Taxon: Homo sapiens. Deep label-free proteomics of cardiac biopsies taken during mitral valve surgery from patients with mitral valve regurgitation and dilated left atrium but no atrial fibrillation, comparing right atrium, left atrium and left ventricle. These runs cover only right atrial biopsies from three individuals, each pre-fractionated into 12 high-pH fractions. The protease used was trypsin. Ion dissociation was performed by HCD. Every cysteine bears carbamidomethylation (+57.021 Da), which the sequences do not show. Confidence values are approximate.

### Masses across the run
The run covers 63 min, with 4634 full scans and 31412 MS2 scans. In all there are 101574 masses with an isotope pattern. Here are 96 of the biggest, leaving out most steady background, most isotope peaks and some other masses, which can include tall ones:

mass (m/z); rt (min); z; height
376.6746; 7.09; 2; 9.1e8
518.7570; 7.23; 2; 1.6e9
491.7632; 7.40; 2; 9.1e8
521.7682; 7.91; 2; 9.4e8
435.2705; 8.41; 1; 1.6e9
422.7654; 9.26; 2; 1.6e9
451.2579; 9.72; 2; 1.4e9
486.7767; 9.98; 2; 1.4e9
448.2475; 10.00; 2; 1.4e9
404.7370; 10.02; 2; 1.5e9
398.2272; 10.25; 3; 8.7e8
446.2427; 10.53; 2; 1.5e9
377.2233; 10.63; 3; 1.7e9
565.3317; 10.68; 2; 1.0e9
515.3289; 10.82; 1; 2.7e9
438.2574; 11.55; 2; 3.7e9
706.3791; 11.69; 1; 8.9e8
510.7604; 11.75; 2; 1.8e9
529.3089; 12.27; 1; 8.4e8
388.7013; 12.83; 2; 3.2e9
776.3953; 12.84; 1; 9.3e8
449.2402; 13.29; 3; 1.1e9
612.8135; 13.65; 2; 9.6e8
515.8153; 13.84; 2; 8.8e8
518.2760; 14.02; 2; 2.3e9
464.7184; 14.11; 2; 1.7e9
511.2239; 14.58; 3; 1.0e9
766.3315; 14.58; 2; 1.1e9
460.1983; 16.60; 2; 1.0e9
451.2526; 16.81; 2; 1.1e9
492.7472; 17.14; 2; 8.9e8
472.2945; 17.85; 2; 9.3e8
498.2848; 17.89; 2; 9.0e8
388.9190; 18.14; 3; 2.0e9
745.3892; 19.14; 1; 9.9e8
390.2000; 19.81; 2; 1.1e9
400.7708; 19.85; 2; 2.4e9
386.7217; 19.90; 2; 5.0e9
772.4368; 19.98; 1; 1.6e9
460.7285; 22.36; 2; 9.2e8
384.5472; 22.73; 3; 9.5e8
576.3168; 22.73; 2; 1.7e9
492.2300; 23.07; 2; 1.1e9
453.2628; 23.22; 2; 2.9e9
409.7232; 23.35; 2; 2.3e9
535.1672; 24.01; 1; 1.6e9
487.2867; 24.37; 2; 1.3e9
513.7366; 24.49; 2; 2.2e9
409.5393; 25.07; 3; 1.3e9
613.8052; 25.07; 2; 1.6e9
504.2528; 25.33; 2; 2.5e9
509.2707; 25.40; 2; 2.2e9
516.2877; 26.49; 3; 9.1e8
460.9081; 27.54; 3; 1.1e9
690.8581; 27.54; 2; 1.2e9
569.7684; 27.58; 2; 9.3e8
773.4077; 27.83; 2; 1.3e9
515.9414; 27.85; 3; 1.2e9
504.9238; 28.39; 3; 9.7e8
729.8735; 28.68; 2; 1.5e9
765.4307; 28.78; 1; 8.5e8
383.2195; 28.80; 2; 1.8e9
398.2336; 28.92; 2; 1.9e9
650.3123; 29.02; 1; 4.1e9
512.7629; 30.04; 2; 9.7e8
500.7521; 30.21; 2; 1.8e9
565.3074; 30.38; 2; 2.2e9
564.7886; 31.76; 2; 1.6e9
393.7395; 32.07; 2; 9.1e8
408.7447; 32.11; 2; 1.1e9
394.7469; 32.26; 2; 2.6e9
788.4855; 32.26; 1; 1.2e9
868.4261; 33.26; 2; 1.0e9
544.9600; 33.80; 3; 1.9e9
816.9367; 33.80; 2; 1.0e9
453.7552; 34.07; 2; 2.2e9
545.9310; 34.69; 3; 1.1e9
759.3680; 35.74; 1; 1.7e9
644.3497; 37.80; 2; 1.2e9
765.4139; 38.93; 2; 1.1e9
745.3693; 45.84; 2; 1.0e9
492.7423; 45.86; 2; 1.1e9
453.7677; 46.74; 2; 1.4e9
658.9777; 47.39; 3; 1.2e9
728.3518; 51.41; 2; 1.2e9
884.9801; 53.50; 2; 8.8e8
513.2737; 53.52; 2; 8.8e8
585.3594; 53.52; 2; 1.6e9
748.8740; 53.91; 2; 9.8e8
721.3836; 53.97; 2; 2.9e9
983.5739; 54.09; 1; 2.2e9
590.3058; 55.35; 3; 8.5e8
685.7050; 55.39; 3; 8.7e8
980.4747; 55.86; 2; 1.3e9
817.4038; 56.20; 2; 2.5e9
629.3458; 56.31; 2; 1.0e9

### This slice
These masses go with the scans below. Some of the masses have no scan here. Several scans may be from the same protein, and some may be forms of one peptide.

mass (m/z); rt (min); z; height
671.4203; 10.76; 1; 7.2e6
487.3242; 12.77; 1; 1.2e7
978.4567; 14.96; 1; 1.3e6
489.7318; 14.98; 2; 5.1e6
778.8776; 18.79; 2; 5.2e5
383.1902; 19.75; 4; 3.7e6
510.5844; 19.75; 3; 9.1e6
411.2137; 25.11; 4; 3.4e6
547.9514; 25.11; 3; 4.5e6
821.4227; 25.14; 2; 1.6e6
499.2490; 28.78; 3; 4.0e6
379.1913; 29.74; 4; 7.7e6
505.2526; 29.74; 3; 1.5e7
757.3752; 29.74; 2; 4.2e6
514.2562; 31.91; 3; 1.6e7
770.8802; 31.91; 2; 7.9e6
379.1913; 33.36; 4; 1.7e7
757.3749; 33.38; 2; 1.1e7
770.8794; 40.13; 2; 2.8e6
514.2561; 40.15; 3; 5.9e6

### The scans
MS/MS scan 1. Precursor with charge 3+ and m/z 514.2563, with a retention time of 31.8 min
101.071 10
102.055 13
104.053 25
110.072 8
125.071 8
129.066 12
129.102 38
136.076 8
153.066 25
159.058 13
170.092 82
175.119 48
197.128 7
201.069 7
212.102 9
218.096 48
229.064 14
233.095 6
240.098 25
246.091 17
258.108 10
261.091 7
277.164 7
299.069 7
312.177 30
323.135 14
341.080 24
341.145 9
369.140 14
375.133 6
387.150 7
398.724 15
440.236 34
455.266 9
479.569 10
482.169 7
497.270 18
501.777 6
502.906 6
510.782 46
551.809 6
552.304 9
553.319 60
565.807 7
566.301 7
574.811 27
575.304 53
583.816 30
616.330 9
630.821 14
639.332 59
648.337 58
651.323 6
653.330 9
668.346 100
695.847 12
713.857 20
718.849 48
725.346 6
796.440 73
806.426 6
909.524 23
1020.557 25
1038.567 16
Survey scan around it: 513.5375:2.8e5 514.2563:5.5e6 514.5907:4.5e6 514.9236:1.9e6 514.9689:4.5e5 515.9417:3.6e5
Matched peaks:
y1 175.119
y2 312.177
y3 440.236
y4 553.319
y4++ 277.164
y5 668.346
y6 796.440
y6++ 398.724
y7 909.524
y7++ 455.266
y8 1038.567
y9++ 583.816
y10++ 648.337
y11++ 713.857
b2 246.091
b3 375.133
y5-NH3 651.323
y8-H2O 1020.557
y8-H2O++ 510.782
y9-H2O++ 574.811
y9-NH3++ 575.304
y10-H2O++ 639.332
b2-NH3 229.064
a2 218.096
int ME-CO 233.095
int EQ-H2O 240.098
int EQ 258.108
int ME 261.091
int EQT(fo)-H2O 369.140
int EQT(fo) 387.150
imm Q 101.071
imm E 102.055
imm M 104.053
imm H 110.072
Peptide: NMEQT(fo)IKDLQHR, probability 0.90
From: Myosin-6 (MYH6, P13533) (or a close relative)

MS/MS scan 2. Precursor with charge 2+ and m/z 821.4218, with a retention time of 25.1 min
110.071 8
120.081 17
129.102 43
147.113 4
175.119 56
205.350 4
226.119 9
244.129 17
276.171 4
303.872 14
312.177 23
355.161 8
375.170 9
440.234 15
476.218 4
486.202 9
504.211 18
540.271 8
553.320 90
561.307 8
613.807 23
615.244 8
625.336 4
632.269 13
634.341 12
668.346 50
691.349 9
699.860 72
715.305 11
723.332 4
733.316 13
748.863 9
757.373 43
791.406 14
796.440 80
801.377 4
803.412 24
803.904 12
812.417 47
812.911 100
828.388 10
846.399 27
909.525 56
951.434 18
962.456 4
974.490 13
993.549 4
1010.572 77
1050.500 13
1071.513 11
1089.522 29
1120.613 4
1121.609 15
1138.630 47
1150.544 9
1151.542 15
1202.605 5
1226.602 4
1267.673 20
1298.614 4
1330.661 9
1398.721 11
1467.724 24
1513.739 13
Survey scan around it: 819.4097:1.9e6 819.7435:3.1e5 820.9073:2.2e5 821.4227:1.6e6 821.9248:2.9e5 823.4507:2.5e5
Compared with scan 1, this peptide measures about 101.08 Da heavier. Shared peaks include that scan's y1, y2, y3, y4, y5, y6 and y7.
Matched peaks:
y1 175.119
y2 312.177
y3 440.234
y4 553.320
y5 668.346
y6 796.440
y7 909.525
y8 1010.572
y9 1138.630
y10 1267.673
y10++ 634.341
y11 1398.721
y11++ 699.860
y12 1513.739
y12++ 757.373
b2 244.129
b3 375.170
b4 504.211
b5 632.269
b6 733.316
b7 846.399
b8 974.490
b9 1089.522
b10 1202.605
b11 1330.661
b12 1467.724
y8-NH3 993.549
y9-H2O 1120.613
y9-NH3 1121.609
y9-NH3++ 561.307
y10-H2O++ 625.336
y11-NH3++ 691.349
y12-NH3++ 748.863
b2-H2O 226.119
b4-H2O 486.202
b5-NH3 615.244
b6-H2O 715.305
b7-H2O 828.388
b9-H2O 1071.513
a4 476.218
precursor-H2O++ 812.417
precursor-NH3++ 812.911
imm H 110.071
Peptide: KN(deam)MEQTIKDLQHR, probability 0.99
From: Myosin-6 (MYH6, P13533) (or a close relative)

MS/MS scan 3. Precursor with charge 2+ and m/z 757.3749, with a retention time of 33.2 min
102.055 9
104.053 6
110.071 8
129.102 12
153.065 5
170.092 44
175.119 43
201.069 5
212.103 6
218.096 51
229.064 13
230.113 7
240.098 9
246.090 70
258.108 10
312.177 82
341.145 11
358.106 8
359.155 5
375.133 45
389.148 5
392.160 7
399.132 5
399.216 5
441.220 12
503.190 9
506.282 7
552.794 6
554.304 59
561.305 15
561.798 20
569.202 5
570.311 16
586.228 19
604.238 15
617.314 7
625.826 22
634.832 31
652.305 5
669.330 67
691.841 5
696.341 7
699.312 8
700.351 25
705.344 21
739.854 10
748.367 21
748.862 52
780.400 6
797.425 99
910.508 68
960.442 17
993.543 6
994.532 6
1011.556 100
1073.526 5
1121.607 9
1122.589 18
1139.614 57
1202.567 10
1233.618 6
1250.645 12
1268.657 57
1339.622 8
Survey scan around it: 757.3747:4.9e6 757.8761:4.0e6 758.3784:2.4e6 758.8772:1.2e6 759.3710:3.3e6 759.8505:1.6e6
Compared with scan 2, the neutral mass is about 128.09 Da lighter. The peaks in common include that scan's y1 and y2. Shifted by that mass: scan 2's b11 to 1202.567 (b10 here), b12 to 1339.622 (b11 here).
Matched peaks:
y1 175.119
y2 312.177
y3 441.220
y4 554.304
y5 669.330
y6 797.425
y6++ 399.216
y7 910.508
y8 1011.556
y8++ 506.282
y9 1139.614
y9++ 570.311
y10 1268.657
y10++ 634.832
y11++ 700.351
b2 246.090
b3 375.133
b4 503.190
b5 604.238
b8 960.442
b9 1073.526
b10 1202.567
b11 1339.622
y5-NH3 652.305
y6-NH3 780.400
y8-H2O 993.543
y8-NH3 994.532
y9-H2O 1121.607
y9-NH3 1122.589
y9-H2O++ 561.305
y9-NH3++ 561.798
y10-H2O 1250.645
y10-H2O++ 625.826
y11-NH3++ 691.841
b2-NH3 229.064
b3-NH3 358.106
b5-H2O 586.228
b6-H2O 699.312
a2 218.096
precursor-H2O++ 748.367
precursor-NH3++ 748.862
int QT-H2O 212.103
int QT 230.113
int EQ-H2O 240.098
int EQ 258.108
int EQT-H2O 341.145
int EQT 359.155
int MEQ 389.148
imm E 102.055
imm M 104.053
imm H 110.071
Peptide: NMEQTIKDLQ(deam)HR, probability 0.99
From: Myosin-6 (MYH6, P13533) (or a close relative)

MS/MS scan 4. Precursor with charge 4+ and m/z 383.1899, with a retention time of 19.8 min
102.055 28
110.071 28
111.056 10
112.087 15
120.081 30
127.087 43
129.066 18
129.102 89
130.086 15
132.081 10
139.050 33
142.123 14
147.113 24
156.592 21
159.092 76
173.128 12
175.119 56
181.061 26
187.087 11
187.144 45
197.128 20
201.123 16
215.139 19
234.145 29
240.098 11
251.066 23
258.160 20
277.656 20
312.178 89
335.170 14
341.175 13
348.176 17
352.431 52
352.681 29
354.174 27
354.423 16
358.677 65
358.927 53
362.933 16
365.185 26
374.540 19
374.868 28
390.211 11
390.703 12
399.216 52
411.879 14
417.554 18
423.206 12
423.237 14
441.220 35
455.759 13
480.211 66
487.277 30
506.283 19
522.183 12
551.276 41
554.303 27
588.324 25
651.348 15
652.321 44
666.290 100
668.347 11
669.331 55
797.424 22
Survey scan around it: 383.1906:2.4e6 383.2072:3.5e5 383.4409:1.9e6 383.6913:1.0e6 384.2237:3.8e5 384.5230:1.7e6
Compared with scan 3, the neutral mass is about 16.00 Da heavier. Recurring here: that scan's y1, y2, y3, y4, y5, y6, y6++ and y8++.
Matched peaks:
y1 175.119
y2 312.178
y2++ 156.592
y3 441.220
y4 554.303
y4++ 277.656
y5 669.331
y5++ 335.170
y6 797.424
y6++ 399.216
y7++ 455.759
y8++ 506.283
y6-H2O++ 390.211
y6-NH3++ 390.703
b8-NH3++ 480.211
imm E 102.055
imm H 110.071
imm R-NH3 112.087
Peptide: NM(ox)EQTIKDLQ(deam)HR, probability 0.99
From: Myosin-6 (MYH6, P13533) (or a close relative)

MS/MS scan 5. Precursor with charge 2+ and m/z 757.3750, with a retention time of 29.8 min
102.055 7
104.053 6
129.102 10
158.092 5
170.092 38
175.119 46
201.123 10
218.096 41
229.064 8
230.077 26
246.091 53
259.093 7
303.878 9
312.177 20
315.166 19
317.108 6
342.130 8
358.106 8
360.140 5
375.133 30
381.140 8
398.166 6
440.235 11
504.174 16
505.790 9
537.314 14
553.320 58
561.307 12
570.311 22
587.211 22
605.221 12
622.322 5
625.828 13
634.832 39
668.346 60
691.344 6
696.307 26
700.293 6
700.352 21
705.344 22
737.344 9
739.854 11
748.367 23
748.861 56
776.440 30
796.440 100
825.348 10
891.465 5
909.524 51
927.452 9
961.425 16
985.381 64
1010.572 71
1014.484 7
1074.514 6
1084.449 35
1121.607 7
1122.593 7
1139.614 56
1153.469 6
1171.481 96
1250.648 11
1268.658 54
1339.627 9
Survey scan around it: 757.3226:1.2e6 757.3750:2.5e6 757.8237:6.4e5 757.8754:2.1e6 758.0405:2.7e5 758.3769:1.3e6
Same precursor as scan 3, but 3 min earlier. A modification may sit on another residue here, which would move the fragments between the two sites. The peaks in common include that scan's b11, y1, y2, y9, y9++, y10, y10++ and y11++.
Matched peaks:
y1 175.119
y2 312.177
y3 440.235
y4 553.320
y5 668.346
y6 796.440
y7 909.524
y8 1010.572
y8++ 505.790
y9 1139.614
y9++ 570.311
y10 1268.658
y10++ 634.832
y11++ 700.352
b2 246.091
b3 375.133
b4 504.174
b5 605.221
b8 961.425
b9 1074.514
b11 1339.627
y1-NH3 158.092
y9-H2O 1121.607
y9-NH3 1122.593
y9-H2O++ 561.307
y10-H2O 1250.648
y10-H2O++ 625.828
y11-H2O++ 691.344
b2-NH3 229.064
b3-NH3 358.106
b5-H2O 587.211
b6-H2O 700.293
a2 218.096
precursor-H2O++ 748.367
precursor-NH3++ 748.861
int EQ(deam) 259.093
int EQ(deam)T-H2O 342.130
int EQ(deam)T 360.140
imm E 102.055
imm M 104.053
Peptide: NMEQ(deam)TIKDLQHR, probability 0.99
From: Myosin-6 (MYH6, P13533) (or a close relative)

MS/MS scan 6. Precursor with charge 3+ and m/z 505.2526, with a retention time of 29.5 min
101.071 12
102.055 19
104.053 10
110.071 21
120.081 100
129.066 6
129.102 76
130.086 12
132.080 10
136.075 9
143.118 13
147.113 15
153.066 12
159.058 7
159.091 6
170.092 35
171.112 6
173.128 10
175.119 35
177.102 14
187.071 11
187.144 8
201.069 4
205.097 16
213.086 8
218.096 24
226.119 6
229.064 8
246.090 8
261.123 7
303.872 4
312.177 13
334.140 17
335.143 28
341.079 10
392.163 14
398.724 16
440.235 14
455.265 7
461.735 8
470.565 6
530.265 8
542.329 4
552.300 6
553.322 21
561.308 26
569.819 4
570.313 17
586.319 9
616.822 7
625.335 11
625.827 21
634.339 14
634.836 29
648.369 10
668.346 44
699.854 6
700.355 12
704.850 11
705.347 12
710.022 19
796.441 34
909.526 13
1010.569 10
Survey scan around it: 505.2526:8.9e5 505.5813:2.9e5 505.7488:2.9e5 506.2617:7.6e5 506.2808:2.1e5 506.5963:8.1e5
The same neutral mass as scan 5, in a different charge state and at about the same time. Recurring here: scan 5's y4, y5, y6, y7, y8, y9++, y10++ and y11++.
Matched peaks:
y1 175.119
y2 312.177
y3 440.235
y4 553.322
y5 668.346
y6 796.441
y6++ 398.724
y7 909.526
y7++ 455.265
y8 1010.569
y9++ 570.313
y10++ 634.836
y11++ 700.355
b2 246.090
y9-H2O++ 561.308
y10-H2O++ 625.827
b2-NH3 229.064
a2 218.096
imm Q 101.071
imm E 102.055
imm M 104.053
imm H 110.071
Peptide: NMEQ(deam)TIKDLQHR, probability 0.98
From: Myosin-6 (MYH6, P13533) (or a close relative)

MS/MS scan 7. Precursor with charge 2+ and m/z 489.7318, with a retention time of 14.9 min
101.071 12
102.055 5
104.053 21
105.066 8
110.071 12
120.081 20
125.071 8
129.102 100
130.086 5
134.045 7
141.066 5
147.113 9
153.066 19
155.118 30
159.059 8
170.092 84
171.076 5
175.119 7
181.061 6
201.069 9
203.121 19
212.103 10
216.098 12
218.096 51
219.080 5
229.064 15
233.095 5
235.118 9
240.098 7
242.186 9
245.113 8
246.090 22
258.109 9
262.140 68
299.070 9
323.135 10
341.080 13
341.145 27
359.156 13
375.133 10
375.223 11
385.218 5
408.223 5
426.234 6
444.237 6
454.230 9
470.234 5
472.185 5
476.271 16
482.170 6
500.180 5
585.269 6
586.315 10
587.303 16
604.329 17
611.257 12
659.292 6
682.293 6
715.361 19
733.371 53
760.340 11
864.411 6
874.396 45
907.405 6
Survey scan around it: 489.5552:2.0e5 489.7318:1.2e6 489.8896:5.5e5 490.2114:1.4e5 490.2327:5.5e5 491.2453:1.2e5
Compared with scan 3, the neutral mass is about 535.29 Da lighter. The peaks in common include that scan's b2 and b3. Moved by the same mass: scan 3's y5 to 134.045 (y1 here), y6 to 262.140 (y2 here), y7 to 375.223 (y3 here), y8 to 476.271 (y4 here), y9 to 604.329 (y5 here).
Matched peaks:
y1 134.045
y2 262.140
y3 375.223
y4 476.271
y5 604.329
y6 733.371
y7 864.411
b2 246.090
b3 375.133
y2-NH3 245.113
y5-H2O 586.315
y5-NH3 587.303
y6-H2O 715.361
b2-NH3 229.064
a2 218.096
int EQT-H2O 341.145
int EQT 359.156
imm Q 101.071
imm E 102.055
imm M 104.053
Peptide: NMEQTIKD, probability 0.99
From: Myosin-6 (MYH6, P13533) (or a close relative)

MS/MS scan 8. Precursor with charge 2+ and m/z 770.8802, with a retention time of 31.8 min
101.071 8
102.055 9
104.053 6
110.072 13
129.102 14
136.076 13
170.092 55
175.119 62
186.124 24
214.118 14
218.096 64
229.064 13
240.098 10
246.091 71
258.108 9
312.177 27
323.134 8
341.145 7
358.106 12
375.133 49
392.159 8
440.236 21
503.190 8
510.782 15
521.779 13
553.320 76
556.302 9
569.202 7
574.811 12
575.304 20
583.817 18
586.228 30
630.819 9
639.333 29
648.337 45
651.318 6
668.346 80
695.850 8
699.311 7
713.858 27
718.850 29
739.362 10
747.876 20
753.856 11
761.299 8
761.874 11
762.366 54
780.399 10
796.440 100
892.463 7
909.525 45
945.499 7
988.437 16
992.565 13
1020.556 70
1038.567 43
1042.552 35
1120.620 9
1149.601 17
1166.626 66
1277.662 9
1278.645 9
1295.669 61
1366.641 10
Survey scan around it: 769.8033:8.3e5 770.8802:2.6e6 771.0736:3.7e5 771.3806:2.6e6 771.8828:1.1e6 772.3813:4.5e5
Same neutral mass as scan 1, in a different charge state and at about the same time. Recurring here: that scan's y4, y5, y6, y7, y8, y9++, y10++ and y11++.
Matched peaks:
y1 175.119
y2 312.177
y3 440.236
y4 553.320
y5 668.346
y6 796.440
y7 909.525
y8 1038.567
y9 1166.626
y9++ 583.817
y10 1295.669
y10++ 648.337
y11++ 713.858
b2 246.091
b3 375.133
b4 503.190
b8 988.437
b11 1366.641
y5-NH3 651.318
y8-H2O 1020.556
y8-H2O++ 510.782
y9-NH3 1149.601
y9-H2O++ 574.811
y9-NH3++ 575.304
y10-H2O 1277.662
y10-NH3 1278.645
y10-H2O++ 639.333
b2-NH3 229.064
b3-NH3 358.106
a2 218.096
precursor-H2O++ 761.874
precursor-NH3++ 762.366
int EQ-H2O 240.098
int EQ 258.108
imm Q 101.071
imm E 102.055
imm M 104.053
imm H 110.072
Peptide: NMEQT(fo)IKDLQHR, probability 0.90
From: Myosin-6 (MYH6, P13533) (or a close relative)

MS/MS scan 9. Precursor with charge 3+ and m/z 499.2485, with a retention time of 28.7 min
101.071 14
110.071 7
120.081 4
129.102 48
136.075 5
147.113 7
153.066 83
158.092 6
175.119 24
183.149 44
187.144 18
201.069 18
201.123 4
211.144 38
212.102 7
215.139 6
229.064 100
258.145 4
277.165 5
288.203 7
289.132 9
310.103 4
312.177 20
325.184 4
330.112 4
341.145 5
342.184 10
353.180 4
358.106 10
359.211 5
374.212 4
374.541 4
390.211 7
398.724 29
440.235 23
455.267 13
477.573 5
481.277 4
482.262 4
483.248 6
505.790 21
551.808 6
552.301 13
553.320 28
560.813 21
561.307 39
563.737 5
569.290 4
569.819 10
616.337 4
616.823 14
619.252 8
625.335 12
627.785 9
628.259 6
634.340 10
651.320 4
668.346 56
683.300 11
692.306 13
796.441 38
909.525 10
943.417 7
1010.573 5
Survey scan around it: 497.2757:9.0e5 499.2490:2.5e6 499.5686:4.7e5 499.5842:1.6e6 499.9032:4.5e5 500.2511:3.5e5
Relative to scan 5, this peptide measures about 18.01 Da lighter. Recurring here: scan 5's y2, y3, y4, y5, y6, y7, y8 and y8++. Shifted by that mass: scan 5's b8 to 943.417.
Matched peaks:
y1 175.119
y2 312.177
y3 440.235
y4 553.320
y4++ 277.165
y5 668.346
y6 796.441
y6++ 398.724
y7 909.525
y7++ 455.267
y8 1010.573
y8++ 505.790
y9++ 569.819
y10++ 634.340
b2 229.064
b3 358.106
b8 943.417
y1-NH3 158.092
y5-NH3 651.320
y6-NH3++ 390.211
y9-H2O++ 560.813
y9-NH3++ 561.307
y10-H2O++ 625.335
a2 201.069
a3 330.112
int TI-CO 187.144
int TI 215.139
imm Q 101.071
imm H 110.071
Peptide: N(-nh3)MEQTIKDLQHR, probability 0.75
From: Myosin-6 (MYH6, P13533) (or a close relative), if the peptide is right

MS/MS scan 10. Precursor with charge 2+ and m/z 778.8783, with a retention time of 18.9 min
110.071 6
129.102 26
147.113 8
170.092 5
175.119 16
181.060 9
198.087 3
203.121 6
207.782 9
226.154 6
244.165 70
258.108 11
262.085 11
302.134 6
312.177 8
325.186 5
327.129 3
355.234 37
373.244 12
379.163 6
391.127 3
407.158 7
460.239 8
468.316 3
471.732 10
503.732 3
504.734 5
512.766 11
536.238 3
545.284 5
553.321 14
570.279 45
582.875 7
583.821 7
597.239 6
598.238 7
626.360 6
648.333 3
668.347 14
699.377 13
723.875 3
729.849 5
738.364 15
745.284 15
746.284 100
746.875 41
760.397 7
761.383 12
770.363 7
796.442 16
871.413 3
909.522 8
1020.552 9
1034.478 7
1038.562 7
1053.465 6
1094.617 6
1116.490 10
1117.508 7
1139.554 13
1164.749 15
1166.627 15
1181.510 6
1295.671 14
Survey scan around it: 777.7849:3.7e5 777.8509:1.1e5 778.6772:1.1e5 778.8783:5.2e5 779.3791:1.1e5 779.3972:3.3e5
Compared with scan 1, the neutral mass is about 15.99 Da heavier. Recurring here: scan 1's y2, y4, y5, y6, y7, y8, y9++ and y10++. Shifted by that mass: that scan's b2 to 262.085, b3 to 391.127.
Matched peaks:
y1 175.119
y2 312.177
y4 553.321
y5 668.347
y6 796.442
y7 909.522
y8 1038.562
y9 1166.627
y9++ 583.821
y10 1295.671
y10++ 648.333
b2 262.085
b3 391.127
b9 1117.508
y8-H2O 1020.552
b2-CH4SO 198.087
b3-CH4SO 327.129
precursor-CH4SO++ 746.875
precursor-NH3++ 770.363
imm H 110.071
Peptide: NM(ox)EQT(fo)IKDLQHR, probability 0.90
From: Myosin-6 (MYH6, P13533) (or a close relative)

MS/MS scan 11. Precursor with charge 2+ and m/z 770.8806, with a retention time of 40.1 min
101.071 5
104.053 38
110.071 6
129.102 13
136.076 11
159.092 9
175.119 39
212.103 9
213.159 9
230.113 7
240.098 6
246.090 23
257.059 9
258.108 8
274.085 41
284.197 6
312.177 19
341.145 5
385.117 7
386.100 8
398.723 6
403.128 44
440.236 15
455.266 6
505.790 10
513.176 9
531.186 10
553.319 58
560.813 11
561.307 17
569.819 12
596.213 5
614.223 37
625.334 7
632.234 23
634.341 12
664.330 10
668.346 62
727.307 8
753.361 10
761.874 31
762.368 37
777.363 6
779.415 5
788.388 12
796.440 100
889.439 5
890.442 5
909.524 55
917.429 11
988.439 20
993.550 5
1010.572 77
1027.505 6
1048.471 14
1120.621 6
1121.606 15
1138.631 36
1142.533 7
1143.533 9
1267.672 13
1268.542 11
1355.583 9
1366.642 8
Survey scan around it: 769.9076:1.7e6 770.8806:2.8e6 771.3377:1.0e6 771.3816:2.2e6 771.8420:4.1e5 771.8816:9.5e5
The same neutral mass as scan 1, at another charge, but 8 min later. A modification may sit on another residue here, which would move the fragments between the two sites. Shared peaks include scan 1's y2, y3, y4, y5, y6, y6++, y7 and y7++.
Matched peaks:
y1 175.119
y2 312.177
y3 440.236
y4 553.319
y5 668.346
y6 796.440
y6++ 398.723
y7 909.524
y7++ 455.266
y8 1010.572
y8++ 505.790
y9 1138.631
y9++ 569.819
y10 1267.672
y10++ 634.341
b2 274.085
b3 403.128
b4 531.186
b5 632.234
b8 988.439
b11 1366.642
y6-NH3 779.415
y8-NH3 993.550
y9-H2O 1120.621
y9-NH3 1121.606
y9-H2O++ 560.813
y9-NH3++ 561.307
y10-H2O++ 625.334
b2-NH3 257.059
b3-H2O 385.117
b3-NH3 386.100
b4-H2O 513.176
b5-H2O 614.223
b6-H2O 727.307
a2 246.090
precursor-H2O++ 761.874
precursor-NH3++ 762.368
int QT-H2O 212.103
int QT 230.113
int EQ-H2O 240.098
int EQ 258.108
imm Q 101.071
imm M 104.053
imm H 110.071
Peptide: (fo)-NMEQTIKDLQHR, probability 0.90
From: Myosin-6 (MYH6, P13533) (or a close relative)

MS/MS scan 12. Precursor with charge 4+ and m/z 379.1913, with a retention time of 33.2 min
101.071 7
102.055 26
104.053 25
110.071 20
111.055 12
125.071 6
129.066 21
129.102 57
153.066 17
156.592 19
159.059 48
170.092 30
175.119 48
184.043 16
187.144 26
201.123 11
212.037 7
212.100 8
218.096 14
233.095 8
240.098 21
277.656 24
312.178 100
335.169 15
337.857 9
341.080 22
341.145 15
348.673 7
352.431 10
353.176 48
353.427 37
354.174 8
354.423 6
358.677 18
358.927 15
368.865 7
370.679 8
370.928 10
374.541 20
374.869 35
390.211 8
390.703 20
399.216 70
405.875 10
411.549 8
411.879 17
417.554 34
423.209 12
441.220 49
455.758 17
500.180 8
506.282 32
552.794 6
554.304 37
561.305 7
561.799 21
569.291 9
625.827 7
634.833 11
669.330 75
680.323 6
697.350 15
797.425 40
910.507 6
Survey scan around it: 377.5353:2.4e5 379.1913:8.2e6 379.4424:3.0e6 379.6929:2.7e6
The same neutral mass as scan 6, at another charge, but 4 min later. A modification may sit on another residue here, which would move the fragments between the two sites. Recurring here: scan 6's y1, y2 and y10++.
Matched peaks:
y1 175.119
y2 312.178
y2++ 156.592
y3 441.220
y4 554.304
y4++ 277.656
y5 669.330
y5++ 335.169
y6 797.425
y6++ 399.216
y7 910.507
y7++ 455.758
y8++ 506.282
y8+++ 337.857
y10++ 634.833
b7++ 423.209
y6-H2O++ 390.211
y6-NH3++ 390.703
y9-H2O++ 561.305
y9-NH3++ 561.799
y10-H2O++ 625.827
a2 218.096
imm Q 101.071
imm E 102.055
imm M 104.053
imm H 110.071
Peptide: NMEQTIKDLQ(deam)HR, probability 0.99
From: Myosin-6 (MYH6, P13533) (or a close relative)

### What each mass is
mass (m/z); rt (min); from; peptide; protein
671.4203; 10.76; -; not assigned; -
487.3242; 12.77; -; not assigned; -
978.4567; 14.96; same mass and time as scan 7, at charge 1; NMEQTIKD; MYH6 (or a close relative)
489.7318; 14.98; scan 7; NMEQTIKD; MYH6 (or a close relative)
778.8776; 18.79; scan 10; NM(ox)EQT(fo)IKDLQHR; MYH6 (or a close relative)
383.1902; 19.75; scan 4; NM(ox)EQTIKDLQ(deam)HR; MYH6 (or a close relative)
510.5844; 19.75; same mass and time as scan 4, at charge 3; NM(ox)EQTIKDLQ(deam)HR; MYH6 (or a close relative)
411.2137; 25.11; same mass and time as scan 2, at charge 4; KN(deam)MEQTIKDLQHR; MYH6 (or a close relative)
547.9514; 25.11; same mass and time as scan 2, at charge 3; KN(deam)MEQTIKDLQHR; MYH6 (or a close relative)
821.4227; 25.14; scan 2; KN(deam)MEQTIKDLQHR; MYH6 (or a close relative)
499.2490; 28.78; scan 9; N(-nh3)MEQTIKDLQHR (uncertain); MYH6 (or a close relative), if the peptide is right
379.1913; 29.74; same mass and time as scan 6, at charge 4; NMEQ(deam)TIKDLQHR; MYH6 (or a close relative)
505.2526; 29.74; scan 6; NMEQ(deam)TIKDLQHR; MYH6 (or a close relative)
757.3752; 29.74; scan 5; NMEQ(deam)TIKDLQHR; MYH6 (or a close relative)
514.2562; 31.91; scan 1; NMEQT(fo)IKDLQHR; MYH6 (or a close relative)
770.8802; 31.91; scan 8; NMEQT(fo)IKDLQHR; MYH6 (or a close relative)
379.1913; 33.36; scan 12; NMEQTIKDLQ(deam)HR; MYH6 (or a close relative)
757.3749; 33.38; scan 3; NMEQTIKDLQ(deam)HR; MYH6 (or a close relative)
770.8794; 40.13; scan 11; (fo)-NMEQTIKDLQHR; MYH6 (or a close relative)
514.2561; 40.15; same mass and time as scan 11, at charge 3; (fo)-NMEQTIKDLQHR; MYH6 (or a close relative)

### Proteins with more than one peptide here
- Scans 1, 2, 3, 4, 5, 6, 7, 8, 10, 11 and 12: 3 peptides of Myosin-6 (MYH6, P13533). These scans cover residues 1786-1798 of its 1939 residues. Each could also come from a close relative. Scan 9 may belong here too.